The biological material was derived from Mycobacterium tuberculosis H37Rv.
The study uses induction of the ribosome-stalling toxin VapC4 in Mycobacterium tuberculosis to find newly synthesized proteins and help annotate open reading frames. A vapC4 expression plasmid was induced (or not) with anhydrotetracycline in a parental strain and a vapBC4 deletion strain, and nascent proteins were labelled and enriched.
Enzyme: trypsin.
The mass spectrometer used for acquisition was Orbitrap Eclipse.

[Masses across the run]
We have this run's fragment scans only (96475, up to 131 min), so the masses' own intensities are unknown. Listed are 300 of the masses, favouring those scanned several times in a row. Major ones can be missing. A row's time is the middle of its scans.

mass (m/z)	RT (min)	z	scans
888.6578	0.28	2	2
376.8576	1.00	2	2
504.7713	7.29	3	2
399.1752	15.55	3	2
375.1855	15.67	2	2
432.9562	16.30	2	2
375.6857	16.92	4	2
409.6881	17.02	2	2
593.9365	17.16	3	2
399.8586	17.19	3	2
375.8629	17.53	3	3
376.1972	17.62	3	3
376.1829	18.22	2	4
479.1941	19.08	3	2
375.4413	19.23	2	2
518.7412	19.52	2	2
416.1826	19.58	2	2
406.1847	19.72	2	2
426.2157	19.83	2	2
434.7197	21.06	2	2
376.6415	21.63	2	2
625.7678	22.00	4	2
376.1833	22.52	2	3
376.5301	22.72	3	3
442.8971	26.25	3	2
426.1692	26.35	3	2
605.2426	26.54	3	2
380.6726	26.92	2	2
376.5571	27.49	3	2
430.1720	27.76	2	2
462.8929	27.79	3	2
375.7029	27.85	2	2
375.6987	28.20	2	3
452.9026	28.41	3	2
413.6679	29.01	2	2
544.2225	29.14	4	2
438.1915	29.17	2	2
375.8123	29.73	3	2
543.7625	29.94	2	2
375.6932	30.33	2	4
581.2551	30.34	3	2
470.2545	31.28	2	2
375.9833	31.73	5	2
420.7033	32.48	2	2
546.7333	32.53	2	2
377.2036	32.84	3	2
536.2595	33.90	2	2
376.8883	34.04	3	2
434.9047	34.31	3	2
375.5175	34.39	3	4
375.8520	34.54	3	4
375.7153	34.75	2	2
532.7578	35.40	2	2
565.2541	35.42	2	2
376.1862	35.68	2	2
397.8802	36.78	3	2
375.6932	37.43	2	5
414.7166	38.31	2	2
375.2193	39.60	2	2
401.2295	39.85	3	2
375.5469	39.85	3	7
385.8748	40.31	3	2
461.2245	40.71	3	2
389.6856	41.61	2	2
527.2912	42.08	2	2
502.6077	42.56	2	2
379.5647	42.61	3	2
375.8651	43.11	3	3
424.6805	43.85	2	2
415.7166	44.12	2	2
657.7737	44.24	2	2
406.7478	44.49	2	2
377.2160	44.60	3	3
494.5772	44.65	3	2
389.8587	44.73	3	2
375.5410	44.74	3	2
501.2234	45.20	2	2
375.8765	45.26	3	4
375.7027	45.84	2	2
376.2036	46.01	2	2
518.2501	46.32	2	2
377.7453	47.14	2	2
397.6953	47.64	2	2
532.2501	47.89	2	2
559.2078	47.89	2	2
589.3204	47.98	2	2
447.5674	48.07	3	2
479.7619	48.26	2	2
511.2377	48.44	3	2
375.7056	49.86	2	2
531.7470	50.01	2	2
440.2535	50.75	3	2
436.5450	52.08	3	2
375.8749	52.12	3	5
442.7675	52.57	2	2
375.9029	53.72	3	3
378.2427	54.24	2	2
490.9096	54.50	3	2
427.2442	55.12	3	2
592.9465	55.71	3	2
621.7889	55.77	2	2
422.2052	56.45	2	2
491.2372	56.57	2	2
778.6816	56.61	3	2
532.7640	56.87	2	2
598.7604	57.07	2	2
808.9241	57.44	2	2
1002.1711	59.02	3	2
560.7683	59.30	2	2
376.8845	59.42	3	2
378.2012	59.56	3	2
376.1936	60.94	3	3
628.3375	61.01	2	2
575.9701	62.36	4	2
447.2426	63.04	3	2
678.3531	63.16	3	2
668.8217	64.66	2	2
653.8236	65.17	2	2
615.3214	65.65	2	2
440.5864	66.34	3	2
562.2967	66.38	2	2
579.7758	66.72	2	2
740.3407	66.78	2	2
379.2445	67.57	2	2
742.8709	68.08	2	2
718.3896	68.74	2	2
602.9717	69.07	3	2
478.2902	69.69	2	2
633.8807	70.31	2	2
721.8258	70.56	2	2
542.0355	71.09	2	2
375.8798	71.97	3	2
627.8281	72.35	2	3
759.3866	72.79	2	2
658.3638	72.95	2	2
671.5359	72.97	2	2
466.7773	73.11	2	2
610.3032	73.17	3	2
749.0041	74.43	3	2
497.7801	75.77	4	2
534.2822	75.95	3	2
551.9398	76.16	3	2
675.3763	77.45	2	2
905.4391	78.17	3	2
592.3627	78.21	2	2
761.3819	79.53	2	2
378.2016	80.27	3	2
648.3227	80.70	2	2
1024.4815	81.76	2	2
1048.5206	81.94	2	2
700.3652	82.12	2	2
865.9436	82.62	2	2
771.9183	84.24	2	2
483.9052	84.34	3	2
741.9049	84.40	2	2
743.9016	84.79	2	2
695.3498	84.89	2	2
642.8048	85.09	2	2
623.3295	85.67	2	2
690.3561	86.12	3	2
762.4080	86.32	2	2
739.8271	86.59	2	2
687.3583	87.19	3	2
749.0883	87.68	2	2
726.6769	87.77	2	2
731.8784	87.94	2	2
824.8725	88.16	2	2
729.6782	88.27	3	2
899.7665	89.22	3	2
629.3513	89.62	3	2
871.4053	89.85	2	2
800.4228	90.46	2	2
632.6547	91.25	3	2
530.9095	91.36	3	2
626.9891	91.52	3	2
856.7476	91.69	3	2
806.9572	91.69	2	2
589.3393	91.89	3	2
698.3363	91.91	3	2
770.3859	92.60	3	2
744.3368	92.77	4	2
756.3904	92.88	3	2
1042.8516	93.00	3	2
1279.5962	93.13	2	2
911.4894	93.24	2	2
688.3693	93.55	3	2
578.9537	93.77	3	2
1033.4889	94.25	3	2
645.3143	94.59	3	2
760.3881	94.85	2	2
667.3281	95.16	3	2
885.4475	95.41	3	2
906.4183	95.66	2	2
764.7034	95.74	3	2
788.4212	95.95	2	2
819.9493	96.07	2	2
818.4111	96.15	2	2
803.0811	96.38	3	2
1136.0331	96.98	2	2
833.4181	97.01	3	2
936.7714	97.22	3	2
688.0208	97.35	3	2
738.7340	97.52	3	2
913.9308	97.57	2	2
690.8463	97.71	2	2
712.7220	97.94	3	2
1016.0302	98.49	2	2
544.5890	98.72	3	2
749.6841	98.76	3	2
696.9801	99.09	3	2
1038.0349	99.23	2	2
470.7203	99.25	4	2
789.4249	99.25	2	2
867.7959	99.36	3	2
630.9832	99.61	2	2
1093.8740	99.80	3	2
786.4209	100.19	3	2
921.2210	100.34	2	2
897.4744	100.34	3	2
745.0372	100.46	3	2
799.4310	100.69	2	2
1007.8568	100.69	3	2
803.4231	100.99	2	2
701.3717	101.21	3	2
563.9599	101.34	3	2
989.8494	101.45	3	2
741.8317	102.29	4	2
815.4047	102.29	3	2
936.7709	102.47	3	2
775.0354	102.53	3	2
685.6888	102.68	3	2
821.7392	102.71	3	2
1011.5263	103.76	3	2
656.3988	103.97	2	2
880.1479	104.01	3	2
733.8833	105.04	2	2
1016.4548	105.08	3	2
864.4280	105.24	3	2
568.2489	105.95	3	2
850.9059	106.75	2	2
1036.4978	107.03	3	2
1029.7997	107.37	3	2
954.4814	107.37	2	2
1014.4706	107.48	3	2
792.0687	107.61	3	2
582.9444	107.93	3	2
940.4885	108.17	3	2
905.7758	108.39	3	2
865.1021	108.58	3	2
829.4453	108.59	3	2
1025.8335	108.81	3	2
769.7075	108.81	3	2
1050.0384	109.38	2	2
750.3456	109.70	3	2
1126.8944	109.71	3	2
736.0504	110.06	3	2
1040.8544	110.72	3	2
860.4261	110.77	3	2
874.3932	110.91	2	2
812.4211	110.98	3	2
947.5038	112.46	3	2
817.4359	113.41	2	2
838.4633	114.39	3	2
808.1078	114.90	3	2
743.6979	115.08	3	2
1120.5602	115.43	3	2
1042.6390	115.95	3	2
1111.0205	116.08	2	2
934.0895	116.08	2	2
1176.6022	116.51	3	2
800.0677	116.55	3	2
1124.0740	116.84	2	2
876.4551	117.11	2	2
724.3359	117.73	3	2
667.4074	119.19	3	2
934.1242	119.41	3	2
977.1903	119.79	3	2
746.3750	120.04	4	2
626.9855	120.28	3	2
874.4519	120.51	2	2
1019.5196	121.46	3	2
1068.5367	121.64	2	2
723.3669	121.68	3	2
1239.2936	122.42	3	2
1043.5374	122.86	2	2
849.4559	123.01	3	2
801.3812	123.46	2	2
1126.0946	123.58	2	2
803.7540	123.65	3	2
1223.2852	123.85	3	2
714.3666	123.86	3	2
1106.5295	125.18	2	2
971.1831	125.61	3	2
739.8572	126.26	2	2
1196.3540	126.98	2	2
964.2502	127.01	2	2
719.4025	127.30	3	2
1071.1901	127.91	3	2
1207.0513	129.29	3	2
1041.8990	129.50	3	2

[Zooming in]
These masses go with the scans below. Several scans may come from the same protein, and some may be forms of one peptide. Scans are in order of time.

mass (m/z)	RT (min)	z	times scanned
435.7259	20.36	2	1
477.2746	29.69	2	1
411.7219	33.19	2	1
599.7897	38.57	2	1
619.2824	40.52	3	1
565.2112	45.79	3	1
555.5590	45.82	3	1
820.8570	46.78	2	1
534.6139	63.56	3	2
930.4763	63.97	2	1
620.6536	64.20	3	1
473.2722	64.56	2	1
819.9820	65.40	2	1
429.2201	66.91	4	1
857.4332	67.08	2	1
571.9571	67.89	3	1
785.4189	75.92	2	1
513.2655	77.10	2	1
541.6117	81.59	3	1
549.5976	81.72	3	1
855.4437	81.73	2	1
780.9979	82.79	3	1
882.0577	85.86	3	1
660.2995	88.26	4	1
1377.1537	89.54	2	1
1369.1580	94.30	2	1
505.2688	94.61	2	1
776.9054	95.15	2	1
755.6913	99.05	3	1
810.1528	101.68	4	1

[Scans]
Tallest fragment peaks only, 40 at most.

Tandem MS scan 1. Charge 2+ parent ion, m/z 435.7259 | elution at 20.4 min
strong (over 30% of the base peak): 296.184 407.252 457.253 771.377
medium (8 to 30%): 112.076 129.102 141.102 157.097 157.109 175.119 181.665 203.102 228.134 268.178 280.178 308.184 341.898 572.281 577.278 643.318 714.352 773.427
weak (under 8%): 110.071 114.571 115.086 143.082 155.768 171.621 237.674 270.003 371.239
Peptide: VGAADPNAR (99%)
From: Gamma-glutamyl-hercynylcysteine sulfoxide hydrolase (egtC, O69670)
Fragment matches:
internal AA-CO 115.09
a2 129.10
internal AA 143.08
b2 157.10
y1-H2O 157.11
y1 175.12
b3 228.13
y4 457.25
y5 572.28
y6 643.32
y7 714.35
y8 771.38

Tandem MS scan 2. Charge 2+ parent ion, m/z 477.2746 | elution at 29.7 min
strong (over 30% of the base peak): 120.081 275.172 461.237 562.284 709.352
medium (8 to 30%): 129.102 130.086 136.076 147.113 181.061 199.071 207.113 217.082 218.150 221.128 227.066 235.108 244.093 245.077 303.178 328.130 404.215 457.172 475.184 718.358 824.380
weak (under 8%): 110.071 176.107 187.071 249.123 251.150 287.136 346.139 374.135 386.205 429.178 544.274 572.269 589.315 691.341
Peptide: HLVEVTQK (90%)
From: Gamma-glutamyl-hercynylcysteine sulfoxide hydrolase (egtC, O69670)
Fragment matches:
imm(H) 110.07
y1-H2O 129.10
y1-NH3 130.09
y1 147.11
b2 251.15
y2 275.17
b7^2 404.22
Probable second peptide in the scan: EDFTGEGAK, 2+, precursor 477.21. Ions: y2 218.15, b2 245.08, y5 461.24, y6 562.28, y7 709.35, y8 824.38

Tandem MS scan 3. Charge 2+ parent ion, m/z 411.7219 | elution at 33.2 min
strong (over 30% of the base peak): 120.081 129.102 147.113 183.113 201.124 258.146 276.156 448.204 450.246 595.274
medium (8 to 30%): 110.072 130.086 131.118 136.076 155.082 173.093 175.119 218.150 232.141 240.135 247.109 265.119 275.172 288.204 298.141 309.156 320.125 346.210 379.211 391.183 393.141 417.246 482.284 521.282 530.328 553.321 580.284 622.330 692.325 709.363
Peptide: EYLAAGAK (99%)
From: ESX-1 secretion-associated protein EspB (espB, P9WJD9)
Fragment matches:
y1-H2O 129.10
y1-NH3 130.09
imm(Y) 136.08
y1 147.11
y2-NH3 201.12
y2 218.15
y3-NH3 258.15
a2 265.12
y3 275.17
y4 346.21
y5 417.25
y6 530.33
Probable second peptide in the scan: EATAAFGR, 2+, precursor 411.71. Ions: y1 175.12, y2 232.14, y3 379.21, y4 450.25, y5 521.28, y6 622.33

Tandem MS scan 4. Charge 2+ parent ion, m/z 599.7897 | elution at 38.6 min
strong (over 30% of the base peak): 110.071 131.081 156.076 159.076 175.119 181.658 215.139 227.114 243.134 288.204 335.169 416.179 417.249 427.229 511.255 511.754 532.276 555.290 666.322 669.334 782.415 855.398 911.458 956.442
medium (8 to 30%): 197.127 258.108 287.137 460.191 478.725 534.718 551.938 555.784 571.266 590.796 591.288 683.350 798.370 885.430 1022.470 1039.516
Peptide: LETGDQGASLAH (99%)
From: ESX-1 secretion-associated protein EspB (espB, P9WJD9)
Fragment matches:
imm(H) 110.07
internal TG-CO 131.08
y1 156.08
internal TG 159.08
a2 215.14
y2 227.11
b2 243.13
y4 427.23
y10^2 478.73
y6 555.29
y7-NH3 666.32
y7 683.35
y8 798.37
y9 855.40
y10 956.44

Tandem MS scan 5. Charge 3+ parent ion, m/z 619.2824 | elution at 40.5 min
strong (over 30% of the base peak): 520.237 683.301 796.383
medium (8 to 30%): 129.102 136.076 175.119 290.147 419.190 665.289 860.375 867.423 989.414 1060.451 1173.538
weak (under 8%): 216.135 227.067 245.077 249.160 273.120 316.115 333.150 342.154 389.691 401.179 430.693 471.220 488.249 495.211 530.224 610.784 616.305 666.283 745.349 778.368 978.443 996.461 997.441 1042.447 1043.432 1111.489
Peptide: SKGSQQEDEALYTEDR (90%) / KSGSQQEDEALYTEDR (5%)
These differ by one swap of neighbours.
From: ESX-1 secretion-associated protein EspB (espB, P9WJD9)
Fragment matches under the best match:
imm(Y) 136.08
y1 175.12
b2 216.14
internal ED-H2O 227.07
internal ED 245.08
y2-NH3 273.12
y2 290.15
internal DEA 316.12
y5-H2O^2 333.15
y5^2 342.15
y6-H2O^2 389.69
y3-H2O 401.18
y3 419.19
b8^2 430.69
b5-NH3 471.22
b5 488.25
b9^2 495.21
y4 520.24
b6 616.31
y5-H2O 665.29
y5-NH3 666.28
y5 683.30
b7 745.35
y6-H2O 778.37
y6 796.38
b8 860.38
y7 867.42
y8-H2O 978.44
b9 989.41
y8 996.46
b10-H2O 1042.45
b10-NH3 1043.43
b10 1060.45
y9 1111.49
b11 1173.54

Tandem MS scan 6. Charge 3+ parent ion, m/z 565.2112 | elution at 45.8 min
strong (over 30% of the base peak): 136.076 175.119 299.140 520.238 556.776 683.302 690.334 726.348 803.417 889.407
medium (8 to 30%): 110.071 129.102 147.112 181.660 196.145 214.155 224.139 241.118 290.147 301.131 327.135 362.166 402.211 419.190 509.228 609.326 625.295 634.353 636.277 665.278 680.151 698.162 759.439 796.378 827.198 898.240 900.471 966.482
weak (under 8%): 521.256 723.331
Relative to scan 5, the neutral mass is about 162.21 Da lighter. Shared peaks include that scan's y1, y2, y3, y4, y5 and y6. Shifted by that mass: that scan's b8 to 698.16 (b6 here), b9 to 827.20 (b7 here), b10 to 898.24 (b8 here).
Peptide: GSQQEDEALYTEDR with an iron(III) ion in place of three protons (+52.911 Da); the site is not settled (90%)
From: ESX-1 secretion-associated protein EspB (espB, P9WJD9)
Fragment matches:
imm(Y) 136.08
y1 175.12
y2 290.15
y3 419.19
y4 520.24
b6-H2O 680.15
y5 683.30
b6 698.16
y6 796.38
b7 827.20
b8 898.24

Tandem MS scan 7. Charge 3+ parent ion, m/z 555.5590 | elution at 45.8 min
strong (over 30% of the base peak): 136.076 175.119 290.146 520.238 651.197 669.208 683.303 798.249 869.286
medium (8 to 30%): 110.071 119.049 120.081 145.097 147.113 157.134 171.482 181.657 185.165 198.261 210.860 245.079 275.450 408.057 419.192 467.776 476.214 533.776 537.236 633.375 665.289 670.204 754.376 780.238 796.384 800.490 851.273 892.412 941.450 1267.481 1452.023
Against scan 6, the neutral mass is about 28.96 Da lighter. Recurring here: that scan's y1, y2, y3, y4, y5 and y6. Shifted by that mass: that scan's b6 to 669.21, b7 to 798.25, b8 to 869.29.
Peptide: GSQQEDEALYTEDR with an aluminium ion in place of three protons (+23.958 Da); the site is not settled (90%)
From: ESX-1 secretion-associated protein EspB (espB, P9WJD9)
Fragment matches:
imm(Y) 136.08
y1 175.12
internal DE 245.08
y2 290.15
y3 419.19
y4 520.24
b6-H2O 651.20
y5-H2O 665.29
b6 669.21
y5 683.30
b7-H2O 780.24
y6 796.38
b7 798.25
b8-H2O 851.27
b8 869.29

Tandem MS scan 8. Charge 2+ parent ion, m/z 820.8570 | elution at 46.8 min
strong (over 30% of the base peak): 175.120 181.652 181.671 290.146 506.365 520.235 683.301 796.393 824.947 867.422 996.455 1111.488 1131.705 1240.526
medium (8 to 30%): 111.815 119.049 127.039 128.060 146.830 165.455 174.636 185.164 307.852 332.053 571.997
Against scan 7, this peptide measures about 23.96 Da lighter. The peaks in common include scan 7's y1, y2, y4, y5 and y6.
Peptide: GSQQEDEALYTEDR (99%)
From: ESX-1 secretion-associated protein EspB (espB, P9WJD9)
Fragment matches:
y1 175.12
y2 290.15
y4 520.24
y5 683.30
y6 796.39
y7 867.42
y8 996.46
y9 1111.49
y10 1240.53

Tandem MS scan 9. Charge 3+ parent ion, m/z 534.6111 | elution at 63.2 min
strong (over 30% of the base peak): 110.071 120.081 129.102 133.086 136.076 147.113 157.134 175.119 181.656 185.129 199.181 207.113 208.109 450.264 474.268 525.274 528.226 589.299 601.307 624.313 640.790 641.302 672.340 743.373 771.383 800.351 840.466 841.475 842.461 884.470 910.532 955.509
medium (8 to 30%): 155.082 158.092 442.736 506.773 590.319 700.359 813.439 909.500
Peptide: QAQYVAQLHVW[Dioxidation]AR (35%)
From: ESX-1 secretion-associated protein EspB (espB, P9WJD9), if the peptide is right
Fragment matches:
imm(H) 110.07
imm(Y) 136.08
y1-NH3 158.09
y1 175.12
y8^2 506.77
y5 700.36
b7-H2O 771.38
y6 813.44
b8-H2O 884.47

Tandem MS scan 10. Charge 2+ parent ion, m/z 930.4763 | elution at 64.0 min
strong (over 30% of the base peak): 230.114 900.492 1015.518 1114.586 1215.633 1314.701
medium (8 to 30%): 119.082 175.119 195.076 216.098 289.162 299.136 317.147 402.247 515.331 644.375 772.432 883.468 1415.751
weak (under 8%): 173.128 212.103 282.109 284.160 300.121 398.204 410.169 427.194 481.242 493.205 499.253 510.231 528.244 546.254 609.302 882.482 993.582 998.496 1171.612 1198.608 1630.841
Peptide: TQSQTVTVDQQEILNR (99%)
From: ESX-1 secretion-associated protein EspB (espB, P9WJD9)
Fragment matches:
y1 175.12
b2-H2O 212.10
internal QS 216.10
b2 230.11
y2 289.16
b3-H2O 299.14
b3-NH3 300.12
b3 317.15
y3 402.25
b4-H2O 427.19
y8-H2O^2 499.25
y4 515.33
b5-H2O 528.24
b5 546.25
y5 644.38
y6 772.43
y7-H2O 882.48
y7-NH3 883.47
y7 900.49
y8-NH3 998.50
y8 1015.52
y9 1114.59
y10-NH3 1198.61
y10 1215.63
y11 1314.70
y12 1415.75
y14 1630.84

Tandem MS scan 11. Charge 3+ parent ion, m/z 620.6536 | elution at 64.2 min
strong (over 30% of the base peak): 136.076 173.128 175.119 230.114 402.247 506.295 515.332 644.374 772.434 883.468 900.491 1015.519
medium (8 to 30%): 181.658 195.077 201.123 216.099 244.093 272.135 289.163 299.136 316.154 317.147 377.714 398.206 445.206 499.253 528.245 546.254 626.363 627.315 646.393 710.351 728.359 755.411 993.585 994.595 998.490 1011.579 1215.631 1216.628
Same neutral mass as scan 10, in a different charge state and at about the same time. The peaks in common include scan 10's y2, y3, y4, y5, y6, y7, y8 and y10.
Peptide: TQSQTVTVDQQEILNR (99%)
From: ESX-1 secretion-associated protein EspB (espB, P9WJD9)
Fragment matches:
internal TV-CO 173.13
y1 175.12
internal TV 201.12
internal QS 216.10
b2 230.11
internal DQ 244.09
y2-NH3 272.14
y2 289.16
b3-H2O 299.14
internal TVD 316.15
b3 317.15
y6-H2O^2 377.71
y3 402.25
b4 445.21
y8-H2O^2 499.25
y4 515.33
b5-H2O 528.25
b5 546.25
y5-H2O 626.36
b6-H2O 627.32
y5 644.37
b7-H2O 728.36
y6-NH3 755.41
y6 772.43
y7-NH3 883.47
y7 900.49
y8-NH3 998.49
y8 1015.52
y10 1215.63
y10 M+1 1216.63

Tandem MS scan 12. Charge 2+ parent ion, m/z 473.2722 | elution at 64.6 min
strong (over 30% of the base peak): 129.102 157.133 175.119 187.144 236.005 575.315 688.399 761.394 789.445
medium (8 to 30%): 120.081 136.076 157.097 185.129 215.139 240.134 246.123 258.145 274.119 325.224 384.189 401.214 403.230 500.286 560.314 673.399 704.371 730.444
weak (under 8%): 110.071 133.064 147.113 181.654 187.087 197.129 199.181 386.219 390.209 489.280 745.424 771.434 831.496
Peptide: GVTLTALDR (99%)
From: Gamma-glutamyl-hercynylcysteine sulfoxide hydrolase (egtC, O69670)
Fragment matches:
a2 129.10
b2 157.10
internal AL-CO 157.13
y1 175.12
internal AL 185.13
internal TL-CO 187.14
internal TL-H2O 197.13
internal TL 215.14
b3-H2O 240.13
b3 258.15
y7-H2O^2 386.22
y3 403.23
y5 575.32
y6 688.40
y7 789.45

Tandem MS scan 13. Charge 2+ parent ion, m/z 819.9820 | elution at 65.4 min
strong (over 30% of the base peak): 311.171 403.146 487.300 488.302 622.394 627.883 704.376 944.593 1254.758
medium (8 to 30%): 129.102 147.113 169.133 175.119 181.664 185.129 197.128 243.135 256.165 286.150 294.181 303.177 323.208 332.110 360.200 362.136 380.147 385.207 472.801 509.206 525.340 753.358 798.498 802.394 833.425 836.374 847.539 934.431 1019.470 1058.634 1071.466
Peptide: AALEPVNPPKPPPAIK (99%)
From: ESX-1 secretion-associated protein EspB (espB, P9WJD9)
Fragment matches:
y1-H2O 129.10
y1 147.11
b3 256.17
internal PVN 311.17
internal PPK 323.21
b4 385.21
y9^2 472.80
y5 525.34
y6 622.39
y12^2 627.88
y8 847.54
y9 944.59
y10 1058.63
y12 1254.76

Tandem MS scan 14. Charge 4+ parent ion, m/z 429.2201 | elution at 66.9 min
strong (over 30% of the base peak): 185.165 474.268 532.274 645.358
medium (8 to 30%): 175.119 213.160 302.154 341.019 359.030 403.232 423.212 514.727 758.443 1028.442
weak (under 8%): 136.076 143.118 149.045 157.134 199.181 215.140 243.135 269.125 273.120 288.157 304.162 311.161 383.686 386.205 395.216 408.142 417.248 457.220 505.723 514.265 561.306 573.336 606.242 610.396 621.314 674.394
Peptide: REHPTYEDIVGLER (99%)
From: ESX-1 secretion-associated protein EspB (espB, P9WJD9)
Fragment matches:
imm(Y) 136.08
y1 175.12
b2-NH3 269.13
b5-H2O^2 302.15
y2 304.16
b5^2 311.16
b6-H2O^2 383.69
a3 395.22
internal YED 408.14
y3 417.25
b3 423.21
y4 474.27
b8-H2O^2 505.72
b8^2 514.73
y5 573.34
internal PTYED 606.24
b5 621.31
b8 1028.44
Probable second peptide in the scan: VLLEIDR, 2+, precursor 429.26. Ions: b2 213.16, y3 403.23, y4 532.27, y5 645.36, y6 758.44

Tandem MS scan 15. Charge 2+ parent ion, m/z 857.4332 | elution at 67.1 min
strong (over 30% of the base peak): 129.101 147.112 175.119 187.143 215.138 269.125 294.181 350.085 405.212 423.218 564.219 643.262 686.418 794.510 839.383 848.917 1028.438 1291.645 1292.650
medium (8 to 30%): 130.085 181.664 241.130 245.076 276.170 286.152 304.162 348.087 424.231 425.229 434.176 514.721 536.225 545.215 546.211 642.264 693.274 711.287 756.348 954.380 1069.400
The same neutral mass as scan 14, in a different charge state and at about the same time. Recurring here: scan 14's b3, b8, b8^2, y1 and y2.
Peptide: REHPTYEDIVGLER (90%)
From: ESX-1 secretion-associated protein EspB (espB, P9WJD9)
Fragment matches:
y1 175.12
b2-NH3 269.13
b2 286.15
y2 304.16
b3 423.22
b8^2 514.72
y6 686.42
prec-NH3^2 848.92
b8 1028.44
y11 1291.65
y11 M+1 1292.65

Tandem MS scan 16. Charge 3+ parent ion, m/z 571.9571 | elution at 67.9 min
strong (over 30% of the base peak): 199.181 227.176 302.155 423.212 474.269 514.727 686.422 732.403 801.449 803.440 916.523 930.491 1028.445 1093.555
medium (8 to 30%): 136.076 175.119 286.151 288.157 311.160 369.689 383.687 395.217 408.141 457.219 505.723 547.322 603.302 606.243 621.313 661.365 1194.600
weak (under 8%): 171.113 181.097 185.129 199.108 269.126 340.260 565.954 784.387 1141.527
The same neutral mass as scan 14, at another charge. Shared peaks include that scan's b3, b5, b5^2, b8, b8^2, y1 and y4.
Peptide: REHPTYEDIVGLER (99%)
From: ESX-1 secretion-associated protein EspB (espB, P9WJD9)
Fragment matches:
imm(Y) 136.08
internal GL 171.11
y1 175.12
internal PT-H2O 181.10
internal PT 199.11
b2-NH3 269.13
b2 286.15
b5-H2O^2 302.16
b5^2 311.16
b6-H2O^2 383.69
a3 395.22
internal YED 408.14
b3 423.21
y4 474.27
b8-H2O^2 505.72
b8^2 514.73
prec-H2O^3 565.95
b5-H2O 603.30
internal PTYED 606.24
b5 621.31
y6 686.42
y7 801.45
y8 930.49
b8 1028.45
y9 1093.56
b9 1141.53
y10 1194.60
Probable second peptide in the scan: ILIAANGTLTR, 2+, precursor 571.85. Ions: b2 227.18, b3 340.26, y5 547.32, y6 661.37, y7 732.40, y8 803.44, y9 916.52

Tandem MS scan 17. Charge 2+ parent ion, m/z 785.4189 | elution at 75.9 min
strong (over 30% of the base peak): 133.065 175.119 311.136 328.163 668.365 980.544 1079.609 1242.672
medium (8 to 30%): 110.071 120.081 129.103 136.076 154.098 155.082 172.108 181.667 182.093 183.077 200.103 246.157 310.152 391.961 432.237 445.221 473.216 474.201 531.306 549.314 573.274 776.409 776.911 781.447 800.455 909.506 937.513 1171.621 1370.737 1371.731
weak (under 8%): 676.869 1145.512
Peptide: QAQYVAQLHVWAR (99%)
From: ESX-1 secretion-associated protein EspB (espB, P9WJD9)
Fragment matches:
imm(H) 110.07
imm(Y) 136.08
a2 172.11
y1 175.12
b2-H2O 182.09
b2-NH3 183.08
b2 200.10
y2 246.16
b3-H2O 310.15
b3-NH3 311.14
b3 328.16
y3 432.24
b4-H2O 473.22
b4-NH3 474.20
y4 531.31
b5-NH3 573.27
y5 668.37
prec-H2O^2 776.41
prec-NH3^2 776.91
y6 781.45
y7 909.51
y8 980.54
y9 1079.61
y10 1242.67
y11 1370.74
y11 M+1 1371.73

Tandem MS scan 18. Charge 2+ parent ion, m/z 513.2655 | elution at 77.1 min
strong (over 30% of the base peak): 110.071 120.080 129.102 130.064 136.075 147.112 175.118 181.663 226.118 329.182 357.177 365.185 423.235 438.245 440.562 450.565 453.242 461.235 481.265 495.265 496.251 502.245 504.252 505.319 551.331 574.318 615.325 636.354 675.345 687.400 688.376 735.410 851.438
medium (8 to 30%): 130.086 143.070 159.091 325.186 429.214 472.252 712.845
Peptide: [Gln->pyro-Glu]-QWILHM[Oxidation]AK (99%)
From: ESX-1 secretion-associated protein EspB (espB, P9WJD9)
Fragment matches:
imm(H) 110.07
y1-H2O 129.10
y1-NH3 130.09
y1 147.11
imm(W) 159.09
y3 365.19
y4-CH4SO 438.25
prec-CH4SO^2 481.27
y4 502.25
prec-H2O^2 504.25
y5-CH4SO 551.33
y5 615.33
Probable second peptide in the scan: ATIHPPAYLLDQAK, 3+, precursor 513.29. Ions: b4 423.24, y4 461.24, y5 574.32, y6 687.40, b7 688.38, b8 851.44

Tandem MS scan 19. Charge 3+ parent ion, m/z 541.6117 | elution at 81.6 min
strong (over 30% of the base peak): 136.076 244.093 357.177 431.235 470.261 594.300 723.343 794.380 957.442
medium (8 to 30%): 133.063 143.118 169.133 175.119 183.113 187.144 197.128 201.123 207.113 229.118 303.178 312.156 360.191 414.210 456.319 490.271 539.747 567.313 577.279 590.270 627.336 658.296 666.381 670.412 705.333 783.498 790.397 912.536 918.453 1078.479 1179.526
Peptide: DQILPVYAEYQQR (99%)
From: ESX-1 secretion-associated protein EspB (espB, P9WJD9)
Fragment matches:
imm(Y) 136.08
internal PV-CO 169.13
y1 175.12
internal PV 197.13
b2 244.09
y2 303.18
b3 357.18
internal PVY 360.19
y3-NH3 414.21
y3 431.24
b4 470.26
b5 567.31
y4 594.30
b6 666.38
y5-H2O 705.33
y5 723.34
y6 794.38
y7 957.44
Probable second peptide in the scan: AVELVDPVLK, 2+, precursor 541.83. Ions: y4 456.32, b6 627.34, y6 670.41, y7 783.50, y8 912.54

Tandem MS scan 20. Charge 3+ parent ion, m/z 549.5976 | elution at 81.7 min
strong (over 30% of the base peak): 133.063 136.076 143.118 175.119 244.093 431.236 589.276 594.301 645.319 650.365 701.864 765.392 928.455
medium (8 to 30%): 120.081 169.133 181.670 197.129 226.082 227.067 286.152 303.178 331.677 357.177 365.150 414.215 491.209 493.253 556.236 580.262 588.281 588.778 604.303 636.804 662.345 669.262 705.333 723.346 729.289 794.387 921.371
Peptide: unassigned

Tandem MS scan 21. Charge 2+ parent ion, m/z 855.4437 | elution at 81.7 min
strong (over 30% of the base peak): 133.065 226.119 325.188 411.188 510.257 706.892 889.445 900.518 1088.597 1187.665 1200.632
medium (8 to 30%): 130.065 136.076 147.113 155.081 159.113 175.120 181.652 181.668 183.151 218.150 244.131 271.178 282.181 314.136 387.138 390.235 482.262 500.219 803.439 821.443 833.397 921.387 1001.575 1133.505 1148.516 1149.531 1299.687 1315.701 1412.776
Peptide: PPTDVPITPC[Carbamidomethyl]ELTAAK (90%)
From: ESX-1 secretion-associated protein EspB (espB, P9WJD9)
Fragment matches:
y1 147.11
y2 218.15
internal TAA-H2O 226.12
internal TAA 244.13
y3-H2O 271.18
internal PTD 314.14
y4 390.24
b4 411.19
a5 482.26
internal PC[Carbamidomethyl]EL 500.22
b5 510.26
b8 821.44
y8 889.45
y11 1200.63

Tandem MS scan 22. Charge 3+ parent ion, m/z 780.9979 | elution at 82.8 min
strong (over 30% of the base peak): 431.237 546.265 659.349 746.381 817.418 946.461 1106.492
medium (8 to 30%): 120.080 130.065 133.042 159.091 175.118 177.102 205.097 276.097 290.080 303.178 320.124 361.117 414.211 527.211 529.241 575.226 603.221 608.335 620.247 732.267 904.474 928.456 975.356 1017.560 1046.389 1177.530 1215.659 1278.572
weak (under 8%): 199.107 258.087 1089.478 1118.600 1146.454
Peptide: GFDNWEGDAATAC[Carbamidomethyl]EASLDQQR (99%)
From: ESX-1 secretion-associated protein EspB (espB, P9WJD9)
Fragment matches:
imm(F) 120.08
imm(C(cam)) 133.04
imm(W) 159.09
y1 175.12
a2 177.10
b2 205.10
internal C[Carbamidomethyl]E 290.08
y2 303.18
b3 320.12
internal AC[Carbamidomethyl]E 361.12
y3-NH3 414.21
y3 431.24
y4-NH3 529.24
y4 546.27
b5-NH3 603.22
b5 620.25
y5 659.35
b6-NH3 732.27
y6 746.38
y7 817.42
y8-H2O 928.46
y8 946.46
b9-NH3 975.36
b10-NH3 1046.39
y9 1106.49
b11-H2O 1146.45
y10 1177.53
y11 1278.57

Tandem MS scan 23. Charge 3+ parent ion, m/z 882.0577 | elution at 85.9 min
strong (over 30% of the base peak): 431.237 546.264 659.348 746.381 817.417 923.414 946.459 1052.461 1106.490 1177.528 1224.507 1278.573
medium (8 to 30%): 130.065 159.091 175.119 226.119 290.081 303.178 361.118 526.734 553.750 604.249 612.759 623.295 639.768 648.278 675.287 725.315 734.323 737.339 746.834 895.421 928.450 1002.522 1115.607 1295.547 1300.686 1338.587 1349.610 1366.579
Relative to scan 22, this peptide measures about 303.18 Da heavier. Shared peaks include scan 22's y4, y5, y6, y7, y8, y9, y10 and y11. Moved by the same mass: that scan's b3 to 623.30 (b5 here), b5 to 923.41 (b7 here).
Peptide: FRGFDNWEGDAATAC[Carbamidomethyl]EASLDQQR (99%)
From: ESX-1 secretion-associated protein EspB (espB, P9WJD9)
Fragment matches:
imm(W) 159.09
y1 175.12
internal C[Carbamidomethyl]E 290.08
y2 303.18
internal AC[Carbamidomethyl]E 361.12
y3 431.24
b8^2 526.73
y4 546.26
y9^2 553.75
b10-NH3^2 604.25
b10^2 612.76
b5 623.30
b11-NH3^2 639.77
b11^2 648.28
y5 659.35
b12-NH3^2 675.29
b13-H2O^2 725.32
b13^2 734.32
b6 737.34
y6 746.38
y7 817.42
a7 895.42
b7 923.41
y8-H2O 928.45
y8 946.46
b8 1052.46
y9 1106.49
y10 1177.53
b10 1224.51
y11 1278.57
b11 1295.55
a12 1338.59
y12 1349.61
b12 1366.58

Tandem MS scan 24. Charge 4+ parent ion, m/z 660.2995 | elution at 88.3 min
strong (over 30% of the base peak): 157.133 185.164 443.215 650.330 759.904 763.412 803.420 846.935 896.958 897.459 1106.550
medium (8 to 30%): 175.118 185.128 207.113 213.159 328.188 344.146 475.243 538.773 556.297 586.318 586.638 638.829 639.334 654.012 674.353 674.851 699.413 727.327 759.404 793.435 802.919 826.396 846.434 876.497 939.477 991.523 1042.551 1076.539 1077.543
Peptide: unassigned
Several fragments fit a peptide of similar m/z: VIDDIITM[Oxidation]LNR, 2+, precursor 659.86. Ions: y1 175.12, b2 213.16, b3 328.19, b4 443.22, b5 556.30, y5 650.33, y6 763.41, y7 876.50, y8 991.52, y9 1106.55

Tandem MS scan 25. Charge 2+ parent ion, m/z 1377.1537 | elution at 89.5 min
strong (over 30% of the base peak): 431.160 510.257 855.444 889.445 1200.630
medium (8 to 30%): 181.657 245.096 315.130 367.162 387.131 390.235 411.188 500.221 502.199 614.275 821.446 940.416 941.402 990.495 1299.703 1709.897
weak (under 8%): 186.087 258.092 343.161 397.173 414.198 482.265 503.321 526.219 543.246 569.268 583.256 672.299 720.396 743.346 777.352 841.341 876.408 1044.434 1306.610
Compared with scan 21, this peptide measures about 1043.42 Da heavier. Recurring here: that scan's y4, y8 and y11.
Peptide: ANEVEAPM[Oxidation]ADPPTDVPITPC[Carbamidomethyl]ELTAAK (90%)
From: ESX-1 secretion-associated protein EspB (espB, P9WJD9)
Fragment matches:
b2 186.09
internal PM[Oxidation] 245.10
internal PC[Carbamidomethyl] 258.09
b3 315.13
internal NEV 343.16
y4 390.24
b4-NH3 397.17
internal DPPT 411.19
b4 414.20
internal PM[Oxidation]AD 431.16
internal PC[Carbamidomethyl]EL 500.22
y5 503.32
internal PPTDV 510.26
b5-NH3 526.22
b5 543.25
b6 614.28
internal PC[Carbamidomethyl]ELTA 672.30
b8-NH3 841.34
y16^2 855.44
y8 889.45
y9 990.50
b10 1044.43
y11 1200.63
y12 1299.70
y16 1709.90

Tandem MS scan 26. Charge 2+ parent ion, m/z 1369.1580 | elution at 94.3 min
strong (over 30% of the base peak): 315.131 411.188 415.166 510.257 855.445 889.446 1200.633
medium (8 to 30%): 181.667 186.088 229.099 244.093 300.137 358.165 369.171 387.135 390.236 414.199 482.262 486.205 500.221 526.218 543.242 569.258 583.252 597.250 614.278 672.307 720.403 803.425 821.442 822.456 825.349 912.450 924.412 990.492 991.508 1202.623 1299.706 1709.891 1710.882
Compared with scan 25, this peptide measures about 15.99 Da lighter. Shared peaks include that scan's b6, y4, y8, y9, y11, y12, y16 and y16^2.
Peptide: ANEVEAPMADPPTDVPITPC[Carbamidomethyl]ELTAAK (90%)
From: ESX-1 secretion-associated protein EspB (espB, P9WJD9)
Fragment matches:
b2 186.09
internal PM 229.10
internal NE 244.09
internal APM 300.14
b3 315.13
internal PC[Carbamidomethyl]E 387.14
y4 390.24
internal DPPT 411.19
b4 414.20
internal PMAD 415.17
internal PC[Carbamidomethyl]EL 500.22
internal PPTDV 510.26
b5-NH3 526.22
b5 543.24
b6-NH3 597.25
b6 614.28
internal PC[Carbamidomethyl]ELTA 672.31
b8-NH3 825.35
y16^2 855.45
y8 889.45
y9 990.49
y11 1200.63
y12 1299.71
y16 1709.89
y16 M+1 1710.88

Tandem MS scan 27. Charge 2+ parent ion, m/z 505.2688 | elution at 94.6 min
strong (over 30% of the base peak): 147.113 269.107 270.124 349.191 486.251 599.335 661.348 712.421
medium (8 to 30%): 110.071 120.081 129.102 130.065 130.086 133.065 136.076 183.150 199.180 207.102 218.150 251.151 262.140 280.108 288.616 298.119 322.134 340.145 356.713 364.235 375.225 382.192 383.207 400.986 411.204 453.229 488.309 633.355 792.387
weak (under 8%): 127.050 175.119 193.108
Compared with scan 18, this peptide measures about 15.99 Da lighter. Shared peaks include scan 18's y1. Moved by the same mass: that scan's y3 to 349.19, y4 to 486.25, y5 to 599.34.
Peptide: [Gln->pyro-Glu]-QWILHMAK (99%)
From: ESX-1 secretion-associated protein EspB (espB, P9WJD9)
Fragment matches:
imm(H) 110.07
y1-H2O 129.10
y1-NH3 130.09
y1 147.11
y2 218.15
internal LH 251.15
internal HM 269.11
a2 270.12
b2-H2O 280.11
b2 298.12
internal HMA 340.15
y3 349.19
y6^2 356.71
internal ILH 364.24
internal LHM 382.19
a3 383.21
b3 411.20
internal LHMA 453.23
y4 486.25
y5 599.34
a5 633.36
b5 661.35
y6 712.42
b6 792.39

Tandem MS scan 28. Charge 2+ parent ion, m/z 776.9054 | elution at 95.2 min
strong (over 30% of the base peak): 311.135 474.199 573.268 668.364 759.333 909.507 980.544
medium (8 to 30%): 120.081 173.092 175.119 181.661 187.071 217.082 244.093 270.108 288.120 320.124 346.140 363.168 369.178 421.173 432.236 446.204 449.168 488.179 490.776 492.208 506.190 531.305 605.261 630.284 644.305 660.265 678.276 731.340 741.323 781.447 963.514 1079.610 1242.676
Against scan 17, the neutral mass is about 17.03 Da lighter. The peaks in common include scan 17's y3, y4, y5, y6, y7, y8, y9 and y10. Shifted by that mass: that scan's b3 to 311.14.
Peptide: [Gln->pyro-Glu]-QAQYVAQLHVWAR (99%)
From: ESX-1 secretion-associated protein EspB (espB, P9WJD9)
Fragment matches:
y1 175.12
b3 311.14
internal AQY 363.17
y3 432.24
a4 446.20
b4 474.20
y8^2 490.78
y4 531.31
b5 573.27
b6 644.31
y5 668.36
y6 781.45
y7 909.51
y8-NH3 963.51
y8 980.54
y9 1079.61
y10 1242.68

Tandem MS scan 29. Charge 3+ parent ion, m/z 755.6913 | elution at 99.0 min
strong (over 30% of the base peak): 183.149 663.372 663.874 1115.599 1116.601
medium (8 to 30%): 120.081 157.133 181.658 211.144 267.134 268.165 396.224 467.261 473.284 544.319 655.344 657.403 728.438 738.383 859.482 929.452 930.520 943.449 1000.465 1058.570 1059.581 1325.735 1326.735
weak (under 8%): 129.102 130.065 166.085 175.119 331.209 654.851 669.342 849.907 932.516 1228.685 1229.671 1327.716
Peptide: KLETGDQGASLAHFADGWNTF (60%)
From: ESX-1 secretion-associated protein EspB (espB, P9WJD9), if the peptide is right
Fragment matches:
imm(F) 120.08
y1 166.09
y2 267.13
b17^2 849.91

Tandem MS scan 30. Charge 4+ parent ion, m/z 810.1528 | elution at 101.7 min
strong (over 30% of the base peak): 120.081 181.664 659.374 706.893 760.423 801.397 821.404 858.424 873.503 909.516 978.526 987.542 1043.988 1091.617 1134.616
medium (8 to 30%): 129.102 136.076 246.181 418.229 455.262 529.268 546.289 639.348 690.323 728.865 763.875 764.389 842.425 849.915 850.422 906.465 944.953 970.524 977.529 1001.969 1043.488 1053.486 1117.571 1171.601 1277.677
Peptide: KLETGDQGASLAHFADGW[Trp->Kynurenin]NTFNLTLQGDVK (40%)
From: ESX-1 secretion-associated protein EspB (espB, P9WJD9), if the peptide is right
Fragment matches:
imm(F) 120.08
y1-H2O 129.10
y2 246.18
y4 418.23
y5-NH3 529.27
y5 546.29
y6 659.37
y7 760.42
b15^2 763.88
b16^2 821.40
b17^2 849.92
b17^2 M+1 850.42
y8 873.50
b18^2 944.95
y9-NH3 970.52
y9 987.54
b19^2 1001.97
b20-H2O^2 1043.49
b20-NH3^2 1043.99
y10 1134.62
b12 1171.60

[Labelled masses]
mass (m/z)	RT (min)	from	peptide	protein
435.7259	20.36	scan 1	VGAADPNAR	egtC
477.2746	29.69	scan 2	HLVEVTQK	egtC
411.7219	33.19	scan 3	EYLAAGAK	espB
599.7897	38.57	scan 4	LETGDQGASLAH	espB
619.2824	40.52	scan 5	SKGSQQEDEALYTEDR	espB
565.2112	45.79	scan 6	GSQQEDEALYTEDR + an iron(III) ion in place of three protons (+52.911 Da) (site open)	espB
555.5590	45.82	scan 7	GSQQEDEALYTEDR with an aluminium ion in place of three protons (+23.958 Da) (unlocalised)	espB
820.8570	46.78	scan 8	GSQQEDEALYTEDR	espB
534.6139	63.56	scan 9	QAQYVAQLHVW[Dioxidation]AR (only a guess)	espB, if the peptide is right
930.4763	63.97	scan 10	TQSQTVTVDQQEILNR	espB
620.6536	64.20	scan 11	TQSQTVTVDQQEILNR	espB
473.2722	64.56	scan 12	GVTLTALDR	egtC
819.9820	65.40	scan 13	AALEPVNPPKPPPAIK	espB
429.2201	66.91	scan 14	REHPTYEDIVGLER	espB
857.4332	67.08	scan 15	REHPTYEDIVGLER	espB
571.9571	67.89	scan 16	REHPTYEDIVGLER	espB
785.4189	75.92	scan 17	QAQYVAQLHVWAR	espB
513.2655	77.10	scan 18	[Gln->pyro-Glu]-QWILHM[Oxidation]AK	espB
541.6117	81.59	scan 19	DQILPVYAEYQQR	espB
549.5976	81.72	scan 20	unassigned	-
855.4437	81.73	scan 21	PPTDVPITPC[Carbamidomethyl]ELTAAK	espB
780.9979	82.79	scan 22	GFDNWEGDAATAC[Carbamidomethyl]EASLDQQR	espB
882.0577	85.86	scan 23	FRGFDNWEGDAATAC[Carbamidomethyl]EASLDQQR	espB
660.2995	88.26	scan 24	unassigned	-
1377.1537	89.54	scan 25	ANEVEAPM[Oxidation]ADPPTDVPITPC[Carbamidomethyl]ELTAAK	espB
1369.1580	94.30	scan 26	ANEVEAPMADPPTDVPITPC[Carbamidomethyl]ELTAAK	espB
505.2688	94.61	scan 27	[Gln->pyro-Glu]-QWILHMAK	espB
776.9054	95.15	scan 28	[Gln->pyro-Glu]-QAQYVAQLHVWAR	espB
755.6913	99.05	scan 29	KLETGDQGASLAHFADGWNTF (uncertain)	espB, if the peptide is right
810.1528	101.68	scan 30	KLETGDQGASLAHFADGW[Trp->Kynurenin]NTFNLTLQGDVK (only a guess)	espB, if the peptide is right

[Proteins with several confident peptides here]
- Scans 1, 2 and 12: 3 peptides of Gamma-glutamyl-hercynylcysteine sulfoxide hydrolase (egtC, O69670). These scans cover residues 155-163 and 212-228 of its 233 residues.
- Scans 3, 4, 5, 6, 7, 8, 10, 11, 13, 14, 15, 16, 17, 18, 19, 21, 22, 23, 25, 26, 27 and 28: 14 peptides of ESX-1 secretion-associated protein EspB (espB, P9WJD9). These scans cover residues 2-43, 58-65, 140-151, 170-200, 208-234, 244-256, 268-283 and 426-441 of its 460 residues. Scans 9, 29 and 30 may belong here too.